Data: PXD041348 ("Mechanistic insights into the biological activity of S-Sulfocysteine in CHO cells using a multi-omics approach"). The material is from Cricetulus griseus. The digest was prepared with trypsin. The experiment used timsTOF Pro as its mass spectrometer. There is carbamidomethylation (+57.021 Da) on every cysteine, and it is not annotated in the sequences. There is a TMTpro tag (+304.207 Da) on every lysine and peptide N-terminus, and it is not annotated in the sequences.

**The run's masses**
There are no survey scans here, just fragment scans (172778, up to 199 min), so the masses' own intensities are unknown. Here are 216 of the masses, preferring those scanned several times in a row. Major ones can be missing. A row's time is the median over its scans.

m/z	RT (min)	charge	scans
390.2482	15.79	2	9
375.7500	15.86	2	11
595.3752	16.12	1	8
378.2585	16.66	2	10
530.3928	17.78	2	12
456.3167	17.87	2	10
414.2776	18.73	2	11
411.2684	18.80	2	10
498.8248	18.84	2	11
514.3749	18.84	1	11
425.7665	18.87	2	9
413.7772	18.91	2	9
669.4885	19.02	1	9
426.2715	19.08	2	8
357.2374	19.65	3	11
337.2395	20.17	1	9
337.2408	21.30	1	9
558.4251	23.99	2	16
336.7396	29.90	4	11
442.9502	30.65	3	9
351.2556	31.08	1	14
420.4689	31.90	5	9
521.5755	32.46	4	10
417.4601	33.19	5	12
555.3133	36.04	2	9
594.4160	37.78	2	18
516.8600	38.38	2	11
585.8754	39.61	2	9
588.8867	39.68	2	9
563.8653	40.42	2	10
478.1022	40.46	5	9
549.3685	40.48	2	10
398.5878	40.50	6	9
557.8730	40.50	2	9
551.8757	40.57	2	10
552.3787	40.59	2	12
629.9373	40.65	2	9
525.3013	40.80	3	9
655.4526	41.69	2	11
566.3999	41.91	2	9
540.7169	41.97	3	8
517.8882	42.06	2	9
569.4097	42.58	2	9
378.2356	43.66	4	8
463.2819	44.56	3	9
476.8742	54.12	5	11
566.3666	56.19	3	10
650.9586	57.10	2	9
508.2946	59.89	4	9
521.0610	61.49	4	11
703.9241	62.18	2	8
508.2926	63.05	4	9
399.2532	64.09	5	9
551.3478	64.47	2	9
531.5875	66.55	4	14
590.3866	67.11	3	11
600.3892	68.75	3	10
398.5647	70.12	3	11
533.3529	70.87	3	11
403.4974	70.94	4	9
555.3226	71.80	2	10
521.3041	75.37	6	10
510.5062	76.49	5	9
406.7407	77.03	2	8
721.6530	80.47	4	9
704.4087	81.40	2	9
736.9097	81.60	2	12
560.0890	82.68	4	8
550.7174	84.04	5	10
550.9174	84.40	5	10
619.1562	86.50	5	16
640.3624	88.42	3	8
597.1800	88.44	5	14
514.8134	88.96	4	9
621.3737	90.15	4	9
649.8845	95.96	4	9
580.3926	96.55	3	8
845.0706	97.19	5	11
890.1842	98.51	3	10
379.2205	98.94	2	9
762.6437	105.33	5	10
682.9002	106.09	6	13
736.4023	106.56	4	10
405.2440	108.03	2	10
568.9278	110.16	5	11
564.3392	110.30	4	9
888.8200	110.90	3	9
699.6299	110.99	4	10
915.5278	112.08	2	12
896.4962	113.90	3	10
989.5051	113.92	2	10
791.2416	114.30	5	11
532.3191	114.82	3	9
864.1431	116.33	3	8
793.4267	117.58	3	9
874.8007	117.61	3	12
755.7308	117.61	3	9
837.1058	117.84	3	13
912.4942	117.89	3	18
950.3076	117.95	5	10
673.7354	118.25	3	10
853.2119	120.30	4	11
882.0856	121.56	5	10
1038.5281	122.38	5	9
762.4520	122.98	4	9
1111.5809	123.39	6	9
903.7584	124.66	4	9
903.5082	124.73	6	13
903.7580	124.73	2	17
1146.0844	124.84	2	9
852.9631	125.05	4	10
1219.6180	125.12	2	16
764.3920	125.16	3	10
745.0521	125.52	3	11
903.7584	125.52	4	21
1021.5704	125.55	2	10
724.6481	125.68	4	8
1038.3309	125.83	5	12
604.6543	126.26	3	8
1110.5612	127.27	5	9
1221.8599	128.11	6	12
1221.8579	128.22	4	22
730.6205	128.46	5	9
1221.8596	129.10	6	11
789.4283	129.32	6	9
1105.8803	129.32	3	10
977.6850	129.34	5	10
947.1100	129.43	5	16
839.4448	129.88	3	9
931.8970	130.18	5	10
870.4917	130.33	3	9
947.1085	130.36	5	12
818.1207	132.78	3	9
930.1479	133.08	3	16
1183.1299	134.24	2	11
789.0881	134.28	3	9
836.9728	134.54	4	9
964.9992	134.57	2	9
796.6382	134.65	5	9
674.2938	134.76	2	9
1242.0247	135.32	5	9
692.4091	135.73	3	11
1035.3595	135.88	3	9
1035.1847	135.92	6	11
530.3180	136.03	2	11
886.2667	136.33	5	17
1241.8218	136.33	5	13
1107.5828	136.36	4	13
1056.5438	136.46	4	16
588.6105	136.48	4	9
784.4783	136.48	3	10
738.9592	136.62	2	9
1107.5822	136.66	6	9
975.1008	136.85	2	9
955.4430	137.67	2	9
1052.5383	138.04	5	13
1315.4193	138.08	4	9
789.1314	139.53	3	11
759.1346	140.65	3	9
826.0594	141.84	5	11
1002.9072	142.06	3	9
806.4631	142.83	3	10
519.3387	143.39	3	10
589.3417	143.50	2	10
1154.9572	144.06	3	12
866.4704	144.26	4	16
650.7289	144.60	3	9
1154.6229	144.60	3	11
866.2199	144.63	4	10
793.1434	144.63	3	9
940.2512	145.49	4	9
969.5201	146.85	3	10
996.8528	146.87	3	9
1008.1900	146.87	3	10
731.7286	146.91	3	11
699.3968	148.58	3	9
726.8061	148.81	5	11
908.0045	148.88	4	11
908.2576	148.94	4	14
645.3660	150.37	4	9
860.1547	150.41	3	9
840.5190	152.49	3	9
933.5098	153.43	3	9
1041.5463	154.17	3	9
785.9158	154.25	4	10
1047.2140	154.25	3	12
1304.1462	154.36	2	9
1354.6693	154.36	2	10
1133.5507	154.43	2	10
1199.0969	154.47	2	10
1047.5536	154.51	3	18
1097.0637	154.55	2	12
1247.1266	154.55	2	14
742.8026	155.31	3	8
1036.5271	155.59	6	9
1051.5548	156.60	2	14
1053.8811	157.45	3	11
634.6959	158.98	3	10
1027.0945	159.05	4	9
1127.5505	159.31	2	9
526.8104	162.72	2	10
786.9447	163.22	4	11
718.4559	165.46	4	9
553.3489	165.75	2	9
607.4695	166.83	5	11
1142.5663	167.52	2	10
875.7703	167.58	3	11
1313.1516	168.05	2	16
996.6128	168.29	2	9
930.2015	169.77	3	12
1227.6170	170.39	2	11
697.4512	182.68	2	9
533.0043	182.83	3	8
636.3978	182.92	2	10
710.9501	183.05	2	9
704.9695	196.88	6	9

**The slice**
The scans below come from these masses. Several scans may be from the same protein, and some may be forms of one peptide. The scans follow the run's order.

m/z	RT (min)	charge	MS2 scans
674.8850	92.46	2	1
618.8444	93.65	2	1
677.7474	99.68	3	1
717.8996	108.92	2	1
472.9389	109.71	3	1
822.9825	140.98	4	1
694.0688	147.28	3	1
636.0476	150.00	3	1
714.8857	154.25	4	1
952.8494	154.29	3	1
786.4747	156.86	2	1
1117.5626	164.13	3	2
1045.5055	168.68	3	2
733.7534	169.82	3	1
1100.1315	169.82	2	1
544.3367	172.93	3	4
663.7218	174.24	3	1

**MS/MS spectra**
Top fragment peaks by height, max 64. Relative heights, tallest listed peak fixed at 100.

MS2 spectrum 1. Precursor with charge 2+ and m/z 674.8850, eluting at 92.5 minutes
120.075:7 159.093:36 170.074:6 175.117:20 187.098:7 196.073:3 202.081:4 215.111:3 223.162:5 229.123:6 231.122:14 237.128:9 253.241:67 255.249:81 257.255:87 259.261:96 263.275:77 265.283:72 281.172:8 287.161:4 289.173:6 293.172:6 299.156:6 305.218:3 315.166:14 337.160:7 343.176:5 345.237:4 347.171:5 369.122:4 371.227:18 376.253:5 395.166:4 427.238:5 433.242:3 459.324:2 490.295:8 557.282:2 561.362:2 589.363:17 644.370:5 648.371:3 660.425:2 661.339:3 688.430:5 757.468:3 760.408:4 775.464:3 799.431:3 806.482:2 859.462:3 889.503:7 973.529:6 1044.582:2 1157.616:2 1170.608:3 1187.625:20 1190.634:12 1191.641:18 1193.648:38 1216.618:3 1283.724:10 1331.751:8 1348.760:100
Best candidate: ANVVSNVWR - strong, 90%
From: Mannosyl-oligosaccharide glucosidase (Mogs, A0A9J7K0I4)
Peaks accounted for: Imm-W at 159.093 | y1 at 175.117 | b1 at 376.253 | b2 at 490.295 | y4-NH3 at 557.282 | a3 at 561.362 | b3 at 589.363 | y5 at 661.339 | b4 at 688.430 | y6 at 760.408 | b5 at 775.464 | y7 at 859.462 | b6 at 889.503 | y8 at 973.529 | b8-NH3 at 1157.616 | precursor at 1348.760

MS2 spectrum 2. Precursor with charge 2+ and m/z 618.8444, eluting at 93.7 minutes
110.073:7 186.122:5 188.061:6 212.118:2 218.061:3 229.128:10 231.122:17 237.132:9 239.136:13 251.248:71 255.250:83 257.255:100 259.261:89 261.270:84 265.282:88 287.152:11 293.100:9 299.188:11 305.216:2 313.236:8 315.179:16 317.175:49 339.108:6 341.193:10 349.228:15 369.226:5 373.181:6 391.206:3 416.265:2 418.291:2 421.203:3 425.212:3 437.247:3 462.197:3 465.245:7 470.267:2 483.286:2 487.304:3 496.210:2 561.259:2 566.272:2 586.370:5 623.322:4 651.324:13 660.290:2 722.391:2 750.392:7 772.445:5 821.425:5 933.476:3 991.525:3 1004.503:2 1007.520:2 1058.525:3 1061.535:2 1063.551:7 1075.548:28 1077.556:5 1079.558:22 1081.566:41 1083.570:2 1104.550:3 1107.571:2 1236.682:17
Best candidate: CWVALGAR - strong, 90%
From: Mannosyl-oligosaccharide glucosidase (Mogs, A0A9J7K0I4)
Peaks accounted for: y2-NH3 at 229.128 | whole tag at 305.216 | y4 at 416.265 | a1 at 437.247 | b1 at 465.245 | y5-NH3 at 470.267 | y5 at 487.304 | y6 at 586.370 | a2 at 623.322 | b2 at 651.324 | a3 at 722.391 | b3 at 750.392 | y7 at 772.445 | b4 at 821.425 | b6 at 991.525 | precursor at 1236.682

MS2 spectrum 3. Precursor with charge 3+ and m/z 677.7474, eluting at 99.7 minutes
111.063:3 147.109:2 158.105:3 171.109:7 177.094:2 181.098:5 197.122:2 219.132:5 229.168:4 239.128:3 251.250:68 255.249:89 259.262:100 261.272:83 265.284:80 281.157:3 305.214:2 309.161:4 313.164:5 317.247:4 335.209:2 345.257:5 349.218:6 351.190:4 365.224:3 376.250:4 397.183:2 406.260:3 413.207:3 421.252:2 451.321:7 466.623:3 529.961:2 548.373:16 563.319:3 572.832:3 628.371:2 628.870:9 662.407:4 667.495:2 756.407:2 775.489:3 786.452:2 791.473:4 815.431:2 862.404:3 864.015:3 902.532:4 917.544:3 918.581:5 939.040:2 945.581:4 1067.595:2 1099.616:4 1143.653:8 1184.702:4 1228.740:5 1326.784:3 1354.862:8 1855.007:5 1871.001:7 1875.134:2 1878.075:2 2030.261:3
Best candidate: GRDQALPTLLNPK - weak, 40%
From: Mannosyl-oligosaccharide glucosidase (Mogs, A0A9J7K0I4), if the peptide is right
Peaks accounted for: whole tag at 305.214 | y1 at 451.321 | y2 at 548.373 | b8-H2O(2+) at 563.319 | b9(2+) at 628.870 | y3 at 662.407 | y4 at 775.489 | b5-NH3 at 815.431 | b8 at 1143.653

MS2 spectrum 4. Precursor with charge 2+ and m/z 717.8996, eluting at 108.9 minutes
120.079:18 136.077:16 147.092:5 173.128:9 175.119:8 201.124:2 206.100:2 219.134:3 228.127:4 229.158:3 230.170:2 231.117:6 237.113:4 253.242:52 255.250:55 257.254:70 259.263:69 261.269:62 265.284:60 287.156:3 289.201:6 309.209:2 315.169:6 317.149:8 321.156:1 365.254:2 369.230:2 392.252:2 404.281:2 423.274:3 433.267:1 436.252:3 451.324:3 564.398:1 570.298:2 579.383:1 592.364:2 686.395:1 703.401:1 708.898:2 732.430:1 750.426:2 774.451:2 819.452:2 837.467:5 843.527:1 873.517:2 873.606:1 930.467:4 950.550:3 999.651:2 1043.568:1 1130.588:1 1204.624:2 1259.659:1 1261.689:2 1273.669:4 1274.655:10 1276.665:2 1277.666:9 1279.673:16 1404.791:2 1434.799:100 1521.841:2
Best candidate: SLSASSLFYR - strong, 90%
From: Mannosyl-oligosaccharide glucosidase (Mogs, A0A9J7K0I4)
Peaks accounted for: Imm-F at 120.079 | Imm-Y at 136.077 | y1 at 175.119 | y2-NH3 at 321.156 | b1 at 392.252 | b3 at 592.364 | precursor-H2O(2+) at 708.898 | b5-H2O at 732.430 | b5 at 750.426 | b6-H2O at 819.452 | b6 at 837.467 | y8 at 930.467 | b7 at 950.550 | y9 at 1043.568 | precursor at 1434.799

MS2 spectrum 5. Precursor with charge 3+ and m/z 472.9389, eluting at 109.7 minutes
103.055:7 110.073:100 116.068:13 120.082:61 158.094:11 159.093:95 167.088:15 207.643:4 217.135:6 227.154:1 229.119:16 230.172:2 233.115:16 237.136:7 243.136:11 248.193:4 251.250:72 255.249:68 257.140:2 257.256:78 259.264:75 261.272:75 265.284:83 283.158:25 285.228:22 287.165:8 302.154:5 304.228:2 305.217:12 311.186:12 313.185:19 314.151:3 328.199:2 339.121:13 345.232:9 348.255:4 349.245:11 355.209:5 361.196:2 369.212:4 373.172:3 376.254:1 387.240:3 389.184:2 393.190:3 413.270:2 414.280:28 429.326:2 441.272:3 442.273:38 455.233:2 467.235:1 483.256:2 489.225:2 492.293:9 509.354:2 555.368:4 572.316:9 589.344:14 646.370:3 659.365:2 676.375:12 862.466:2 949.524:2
Best candidate: HLWSPFGLR - very strong, 99%
From: Mannosyl-oligosaccharide glucosidase (Mogs, A0A9J7K0I4)
Peaks accounted for: Imm-H at 110.073 | Imm-F at 120.082 | y1-NH3 at 158.094 | Imm-W at 159.093 | whole tag at 305.217 | y3-NH3 at 328.199 | internal SPFG at 389.184 | a1 at 414.280 | b1 at 442.273 | y4 at 492.293 | b2 at 555.368 | y5-NH3 at 572.316 | y5 at 589.344 | y6 at 676.375 | y7 at 862.466

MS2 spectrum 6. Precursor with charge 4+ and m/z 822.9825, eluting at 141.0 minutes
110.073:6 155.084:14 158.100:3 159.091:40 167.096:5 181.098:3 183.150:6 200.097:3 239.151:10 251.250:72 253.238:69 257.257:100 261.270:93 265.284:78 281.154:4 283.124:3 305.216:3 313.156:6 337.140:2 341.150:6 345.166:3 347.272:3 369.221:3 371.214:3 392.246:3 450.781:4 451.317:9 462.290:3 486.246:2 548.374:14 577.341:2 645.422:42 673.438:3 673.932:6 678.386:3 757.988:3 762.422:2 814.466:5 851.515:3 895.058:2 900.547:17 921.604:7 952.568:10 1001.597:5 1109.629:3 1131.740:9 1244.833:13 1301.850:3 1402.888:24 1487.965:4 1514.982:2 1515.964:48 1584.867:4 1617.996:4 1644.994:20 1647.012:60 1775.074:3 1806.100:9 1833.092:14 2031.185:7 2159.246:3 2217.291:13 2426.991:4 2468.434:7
Best candidate: SPKPLLTGLMWAQQGATPGTPPK - very strong, 99%
From: Mannosyl-oligosaccharide glucosidase (Mogs, A0A9J7K0I4)
Peaks accounted for: Imm-W at 159.091 | whole tag at 305.216 | b1 at 392.246 | y6(2+) at 450.781 | y1 at 451.317 | y2 at 548.374 | y3 at 645.422 | b7(2+) at 673.438 | y6 at 900.547 | b3 at 921.604 | b12(2+) at 952.568 | y7 at 1001.597 | b5 at 1131.740 | b6 at 1244.833 | b8 at 1402.888 | b9 at 1515.964 | b10 at 1647.012 | b11 at 1833.092 | b15 at 2217.291 | b18-H2O at 2468.434

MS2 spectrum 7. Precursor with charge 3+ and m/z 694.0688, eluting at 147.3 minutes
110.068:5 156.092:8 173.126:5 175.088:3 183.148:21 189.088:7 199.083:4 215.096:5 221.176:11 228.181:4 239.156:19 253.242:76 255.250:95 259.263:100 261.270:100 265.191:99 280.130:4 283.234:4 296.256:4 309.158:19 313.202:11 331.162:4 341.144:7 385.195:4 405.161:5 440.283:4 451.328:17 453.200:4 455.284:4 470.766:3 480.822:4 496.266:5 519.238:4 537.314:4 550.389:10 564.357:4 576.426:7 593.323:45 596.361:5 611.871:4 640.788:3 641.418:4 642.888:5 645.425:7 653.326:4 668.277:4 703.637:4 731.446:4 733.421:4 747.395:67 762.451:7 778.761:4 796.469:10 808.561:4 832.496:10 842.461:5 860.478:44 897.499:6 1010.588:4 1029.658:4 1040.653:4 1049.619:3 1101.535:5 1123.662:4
Best candidate: SSNPGLPLLTDMVK - very strong, 99%
From: Mannosyl-oligosaccharide glucosidase (Mogs, A0A9J7K0I4)
Peaks accounted for: y1 at 451.328 | y2 at 550.389 | b3 at 593.323 | b5 at 747.395 | y4 at 796.469 | b6-H2O at 842.461 | b6 at 860.478 | y5 at 897.499 | y6 at 1010.588 | y7 at 1123.662

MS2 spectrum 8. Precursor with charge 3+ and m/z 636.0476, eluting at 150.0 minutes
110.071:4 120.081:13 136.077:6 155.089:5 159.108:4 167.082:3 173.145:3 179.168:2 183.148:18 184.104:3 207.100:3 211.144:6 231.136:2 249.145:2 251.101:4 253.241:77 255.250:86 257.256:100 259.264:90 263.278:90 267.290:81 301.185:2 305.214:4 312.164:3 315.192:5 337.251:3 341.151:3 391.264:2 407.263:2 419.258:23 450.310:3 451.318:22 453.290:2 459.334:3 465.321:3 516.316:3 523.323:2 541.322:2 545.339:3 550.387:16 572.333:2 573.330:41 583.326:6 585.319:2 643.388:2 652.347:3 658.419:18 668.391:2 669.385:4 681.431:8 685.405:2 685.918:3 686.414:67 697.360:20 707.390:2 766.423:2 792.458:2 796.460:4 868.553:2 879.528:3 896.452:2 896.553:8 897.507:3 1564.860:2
Against scan 7, this peptide measures about 174.06 Da lighter. Recurring here: scan 7's y1, y2, y4 and y5. Moved by the same mass: that scan's b3 to 419.258 (b1 here), b5 to 573.330 (b3 here), b6 to 686.414 (b4 here).
Best candidate: NPGLPLLTDMVK - very strong, 99%
From: Mannosyl-oligosaccharide glucosidase (Mogs, A0A9J7K0I4)
Peaks accounted for: whole tag at 305.214 | a1 at 391.264 | b1 at 419.258 | y1 at 451.318 | b2 at 516.316 | a3 at 545.339 | y2 at 550.387 | b3 at 573.330 | a4 at 658.419 | b4-NH3 at 669.385 | y3 at 681.431 | b4 at 686.414 | y4 at 796.460 | a6 at 868.553 | b6-NH3 at 879.528 | b6 at 896.553 | y5 at 897.507

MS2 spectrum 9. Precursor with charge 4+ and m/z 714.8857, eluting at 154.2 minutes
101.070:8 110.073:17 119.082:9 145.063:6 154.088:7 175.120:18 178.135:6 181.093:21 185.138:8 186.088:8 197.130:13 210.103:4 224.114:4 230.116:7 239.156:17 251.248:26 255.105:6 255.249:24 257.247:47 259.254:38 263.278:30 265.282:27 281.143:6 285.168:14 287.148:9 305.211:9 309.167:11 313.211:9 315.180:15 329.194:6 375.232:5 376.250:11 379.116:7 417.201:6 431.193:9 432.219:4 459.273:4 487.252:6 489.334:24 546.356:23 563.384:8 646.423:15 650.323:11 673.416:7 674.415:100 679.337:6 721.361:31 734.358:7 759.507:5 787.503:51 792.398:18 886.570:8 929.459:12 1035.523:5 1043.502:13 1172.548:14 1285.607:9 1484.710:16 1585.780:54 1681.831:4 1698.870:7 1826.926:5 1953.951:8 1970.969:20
Best candidate: ALGQLVGSQLTQALENHAAAFQER - very strong, 99%
From: Mannosyl-oligosaccharide glucosidase (Mogs, A0A9J7K0I4)
Peaks accounted for: Imm-Q at 101.070 | Imm-H at 110.073 | y1 at 175.120 | internal GQ at 186.088 | y4-H2O(2+) at 281.143 | b1 at 376.250 | y3 at 432.219 | b2 at 489.334 | b3 at 546.356 | a4 at 646.423 | y5 at 650.323 | b4 at 674.415 | y6 at 721.361 | y13-NH3(2+) at 734.358 | a5 at 759.507 | b5 at 787.503 | y7 at 792.398 | b6 at 886.570 | y8 at 929.459 | y19(2+) at 1035.523 | y9 at 1043.502 | y10 at 1172.548 | y11 at 1285.607 | y13 at 1484.710 | y14 at 1585.780 | y15-NH3 at 1681.831 | y15 at 1698.870 | y16 at 1826.926 | y18-NH3 at 1953.951 | y18 at 1970.969

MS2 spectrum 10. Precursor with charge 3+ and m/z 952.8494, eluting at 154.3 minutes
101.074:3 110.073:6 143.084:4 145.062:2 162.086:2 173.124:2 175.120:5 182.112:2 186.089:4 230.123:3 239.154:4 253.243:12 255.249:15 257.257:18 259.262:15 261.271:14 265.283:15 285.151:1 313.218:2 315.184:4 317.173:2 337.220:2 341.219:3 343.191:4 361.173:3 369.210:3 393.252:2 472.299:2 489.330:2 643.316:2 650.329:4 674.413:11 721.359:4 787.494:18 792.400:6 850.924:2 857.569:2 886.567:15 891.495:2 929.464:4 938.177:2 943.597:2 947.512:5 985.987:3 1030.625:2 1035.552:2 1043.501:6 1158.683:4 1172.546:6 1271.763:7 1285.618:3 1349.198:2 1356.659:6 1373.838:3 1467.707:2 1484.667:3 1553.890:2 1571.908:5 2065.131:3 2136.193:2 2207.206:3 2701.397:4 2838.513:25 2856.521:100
Same neutral mass as scan 9, in a different charge state and at about the same time. Recurring here: that scan's y1, y5, y6, y7, y8, y9, y10 and y11.
Best candidate: ALGQLVGSQLTQALENHAAAFQER - very strong, 99%
From: Mannosyl-oligosaccharide glucosidase (Mogs, A0A9J7K0I4)
Peaks accounted for: Imm-H at 110.073 | y1 at 175.120 | internal QLV at 341.219 | b2 at 489.330 | y11(2+) at 643.316 | y5 at 650.329 | b4 at 674.413 | y6 at 721.359 | b5 at 787.494 | y7 at 792.400 | b6 at 886.567 | y8 at 929.464 | b7 at 943.597 | y18(2+) at 985.987 | b8 at 1030.625 | y9 at 1043.501 | b9 at 1158.683 | y10 at 1172.546 | b10 at 1271.763 | y11 at 1285.618 | y12 at 1356.659 | y13-NH3 at 1467.707 | b13-H2O at 1553.890 | b13 at 1571.908 | b17 at 2065.131 | b18 at 2136.193 | b19 at 2207.206 | precursor at 2856.521

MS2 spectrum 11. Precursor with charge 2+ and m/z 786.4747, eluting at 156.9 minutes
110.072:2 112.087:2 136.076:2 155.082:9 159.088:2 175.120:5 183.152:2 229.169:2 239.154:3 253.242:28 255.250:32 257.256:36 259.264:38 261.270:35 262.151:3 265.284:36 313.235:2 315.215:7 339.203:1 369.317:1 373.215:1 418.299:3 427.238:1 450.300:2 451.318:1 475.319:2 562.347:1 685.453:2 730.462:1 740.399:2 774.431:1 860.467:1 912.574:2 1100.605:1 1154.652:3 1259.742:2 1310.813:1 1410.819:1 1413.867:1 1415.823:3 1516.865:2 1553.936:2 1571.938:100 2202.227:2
Best candidate: LGPLLNVLADSR - strong, 90%
From: Mannosyl-oligosaccharide glucosidase (Mogs, A0A9J7K0I4)
Peaks accounted for: Imm-R-NH3 at 112.087 | y1 at 175.120 | y2 at 262.151 | b1 at 418.299 | b2 at 475.319 | b4 at 685.453 | b6 at 912.574 | y11 at 1154.652 | b10 at 1310.813 | precursor at 1571.938

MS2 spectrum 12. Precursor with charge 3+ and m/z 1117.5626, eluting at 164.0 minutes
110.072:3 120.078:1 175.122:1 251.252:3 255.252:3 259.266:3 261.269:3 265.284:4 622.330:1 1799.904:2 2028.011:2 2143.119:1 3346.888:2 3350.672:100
Best candidate: DNFPTNLHPMSQLSAAITALNSESNFAR - weak, 60%
From: Citrate synthase (Cs, A0A9J7F5P3), if the peptide is right
Peaks accounted for: Imm-H at 110.072 | Imm-F at 120.078 | y1 at 175.122 | b8(2+) at 622.330 | b13 at 1799.904 | precursor at 3350.672

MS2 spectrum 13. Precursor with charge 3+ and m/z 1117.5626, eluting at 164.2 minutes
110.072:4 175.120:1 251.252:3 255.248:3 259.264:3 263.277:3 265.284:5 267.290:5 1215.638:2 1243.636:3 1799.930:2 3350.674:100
Best candidate: DNFPTNLHPMSQLSAAITALNSESNFAR - weak, 60%
From: Citrate synthase (Cs, A0A9J7F5P3), if the peptide is right
Peaks accounted for: Imm-H at 110.072 | y1 at 175.120 | a8 at 1215.638 | b8 at 1243.636 | b13 at 1799.930 | precursor at 3350.674

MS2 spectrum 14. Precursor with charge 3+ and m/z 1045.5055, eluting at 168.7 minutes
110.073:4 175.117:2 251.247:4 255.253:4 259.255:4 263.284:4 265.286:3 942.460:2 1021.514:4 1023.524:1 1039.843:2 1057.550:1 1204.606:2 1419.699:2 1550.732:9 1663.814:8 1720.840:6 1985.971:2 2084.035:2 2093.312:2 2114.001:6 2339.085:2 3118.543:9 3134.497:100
Best candidate: LDWSHNFTNMLGYTEPQFTELMR - strong, 90%
From: Citrate synthase (Cs, A0A9J7F5P3)
Peaks accounted for: Imm-H at 110.073 | y1 at 175.117 | b13(2+) at 942.460 | y8 at 1021.514 | precursor-NH3(3+) at 1039.843 | b6 at 1057.550 | b7 at 1204.606 | b9 at 1419.699 | b10 at 1550.732 | b11 at 1663.814 | b12 at 1720.840 | b15 at 2114.001 | b17 at 2339.085 | precursor at 3134.497

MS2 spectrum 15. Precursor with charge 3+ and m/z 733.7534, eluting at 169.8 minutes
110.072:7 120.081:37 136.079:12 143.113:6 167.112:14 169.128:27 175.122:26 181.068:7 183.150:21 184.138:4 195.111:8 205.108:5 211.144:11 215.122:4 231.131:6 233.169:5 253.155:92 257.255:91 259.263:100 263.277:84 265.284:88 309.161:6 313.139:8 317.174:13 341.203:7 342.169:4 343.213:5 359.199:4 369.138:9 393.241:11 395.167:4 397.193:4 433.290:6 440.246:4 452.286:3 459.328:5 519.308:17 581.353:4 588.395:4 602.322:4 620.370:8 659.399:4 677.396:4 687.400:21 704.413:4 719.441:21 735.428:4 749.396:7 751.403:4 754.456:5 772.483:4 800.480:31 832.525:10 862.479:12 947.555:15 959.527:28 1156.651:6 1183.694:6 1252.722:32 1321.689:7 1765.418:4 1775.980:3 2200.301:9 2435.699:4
Best candidate: VDPALFPPVPLFSGVPSR - very strong, 99%
From: Mannosyl-oligosaccharide glucosidase (Mogs, A0A9J7K0I4)
Peaks accounted for: Imm-F at 120.081 | y1 at 175.122 | y3 at 359.199 | b2 at 519.308 | y6 at 602.322 | b4 at 687.400 | y7 at 749.396 | b5 at 800.480 | y8 at 862.479 | b6 at 947.555 | y9 at 959.527 | y12 at 1252.722

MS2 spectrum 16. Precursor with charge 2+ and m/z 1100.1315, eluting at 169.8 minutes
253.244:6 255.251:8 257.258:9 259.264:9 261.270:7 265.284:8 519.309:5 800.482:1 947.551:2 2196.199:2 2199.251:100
The same neutral mass as scan 15, at another charge and at about the same time. The peaks in common include that scan's b2, b5 and b6.
Best candidate: VDPALFPPVPLFSGVPSR - weak, 60%
From: Mannosyl-oligosaccharide glucosidase (Mogs, A0A9J7K0I4), if the peptide is right
Peaks accounted for: b2 at 519.309 | b5 at 800.482 | b6 at 947.551 | precursor at 2199.251

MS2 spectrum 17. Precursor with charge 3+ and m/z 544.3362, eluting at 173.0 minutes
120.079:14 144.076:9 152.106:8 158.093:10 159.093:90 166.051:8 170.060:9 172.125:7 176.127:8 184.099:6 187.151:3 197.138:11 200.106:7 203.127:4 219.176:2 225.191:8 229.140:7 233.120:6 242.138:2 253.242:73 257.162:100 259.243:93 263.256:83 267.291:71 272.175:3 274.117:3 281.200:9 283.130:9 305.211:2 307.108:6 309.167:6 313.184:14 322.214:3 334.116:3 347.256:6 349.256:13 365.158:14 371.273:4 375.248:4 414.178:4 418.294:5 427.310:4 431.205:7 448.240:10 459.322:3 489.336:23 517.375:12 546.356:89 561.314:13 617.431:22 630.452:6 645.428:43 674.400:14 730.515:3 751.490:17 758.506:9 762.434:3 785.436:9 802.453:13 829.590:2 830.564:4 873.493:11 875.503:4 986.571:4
Best candidate: ALGVLAQLIWSR - very strong, 98%
From: Citrate synthase (Cs, A0A9J7F5P3)
Peaks accounted for: y1-NH3 at 158.093 | Imm-W at 159.093 | internal LAQ at 313.184 | y3-NH3 at 431.205 | b2 at 489.336 | b3 at 546.356 | y4 at 561.314 | a4 at 617.431 | b4 at 645.428 | y5 at 674.400 | a5 at 730.515 | b5 at 758.506 | y6-NH3 at 785.436 | y6 at 802.453 | y7 at 873.493 | y8 at 986.571

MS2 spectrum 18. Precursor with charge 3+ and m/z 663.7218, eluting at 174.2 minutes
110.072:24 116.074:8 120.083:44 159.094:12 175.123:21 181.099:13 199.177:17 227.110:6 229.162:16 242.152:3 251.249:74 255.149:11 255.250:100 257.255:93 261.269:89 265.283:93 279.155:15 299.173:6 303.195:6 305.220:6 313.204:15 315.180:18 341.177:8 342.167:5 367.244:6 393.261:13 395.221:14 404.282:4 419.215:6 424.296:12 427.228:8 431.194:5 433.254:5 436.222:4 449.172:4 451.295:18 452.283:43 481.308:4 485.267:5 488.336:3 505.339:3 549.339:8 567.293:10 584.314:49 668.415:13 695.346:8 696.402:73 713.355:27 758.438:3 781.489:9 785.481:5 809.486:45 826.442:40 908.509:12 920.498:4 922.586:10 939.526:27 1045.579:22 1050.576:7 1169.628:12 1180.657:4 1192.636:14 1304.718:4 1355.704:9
Best candidate: FPFLLQLLEPQSPR - very strong, 99%
From: Mannosyl-oligosaccharide glucosidase (Mogs, A0A9J7K0I4)
Peaks accounted for: Imm-F at 120.083 | y2-NH3 at 255.149 | b1 at 452.283 | b2 at 549.339 | y5-NH3 at 567.293 | y5 at 584.314 | a3 at 668.415 | y6-H2O at 695.346 | b3 at 696.402 | y6 at 713.355 | a4 at 781.489 | b4 at 809.486 | y7 at 826.442 | y8 at 939.526 | y10 at 1180.657

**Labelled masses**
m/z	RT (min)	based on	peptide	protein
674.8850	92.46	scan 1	ANVVSNVWR	Mogs
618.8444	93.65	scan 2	CWVALGAR	Mogs
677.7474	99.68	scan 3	GRDQALPTLLNPK (only a guess)	Mogs, if the peptide is right
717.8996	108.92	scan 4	SLSASSLFYR	Mogs
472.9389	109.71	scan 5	HLWSPFGLR	Mogs
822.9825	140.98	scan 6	SPKPLLTGLMWAQQGATPGTPPK	Mogs
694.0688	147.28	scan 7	SSNPGLPLLTDMVK	Mogs
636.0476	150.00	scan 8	NPGLPLLTDMVK	Mogs
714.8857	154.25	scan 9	ALGQLVGSQLTQALENHAAAFQER	Mogs
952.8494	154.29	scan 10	ALGQLVGSQLTQALENHAAAFQER	Mogs
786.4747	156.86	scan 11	LGPLLNVLADSR	Mogs
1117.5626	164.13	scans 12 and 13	DNFPTNLHPMSQLSAAITALNSESNFAR (uncertain)	Citrate synthase (A0A9J7F5P3), if the peptide is right
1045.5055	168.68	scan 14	LDWSHNFTNMLGYTEPQFTELMR	Citrate synthase (A0A9J7F5P3)
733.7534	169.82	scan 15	VDPALFPPVPLFSGVPSR	Mogs
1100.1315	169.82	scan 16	VDPALFPPVPLFSGVPSR (uncertain)	Mogs, if the peptide is right
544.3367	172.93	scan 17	ALGVLAQLIWSR	Citrate synthase (A0A9J7F5P3)
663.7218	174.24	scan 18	FPFLLQLLEPQSPR	Mogs

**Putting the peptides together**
- Scans 1, 2, 4, 5, 6, 7, 8, 9, 10, 11, 15 and 18: 11 peptides of Mannosyl-oligosaccharide glucosidase (Mogs, A0A9J7K0I4). These scans cover residues 109-131, 264-277, 345-368, 421-438, 599-606, 692-736 and 786-794 of its 834 residues. Scans 3 and 16 may belong here too.
- Scans 14 and 17: 2 peptides of Citrate synthase (Cs, A0A9J7F5P3). These scans cover residues 234-256 and 429-440 of its 466 residues. Scans 12 and 13 may belong here too.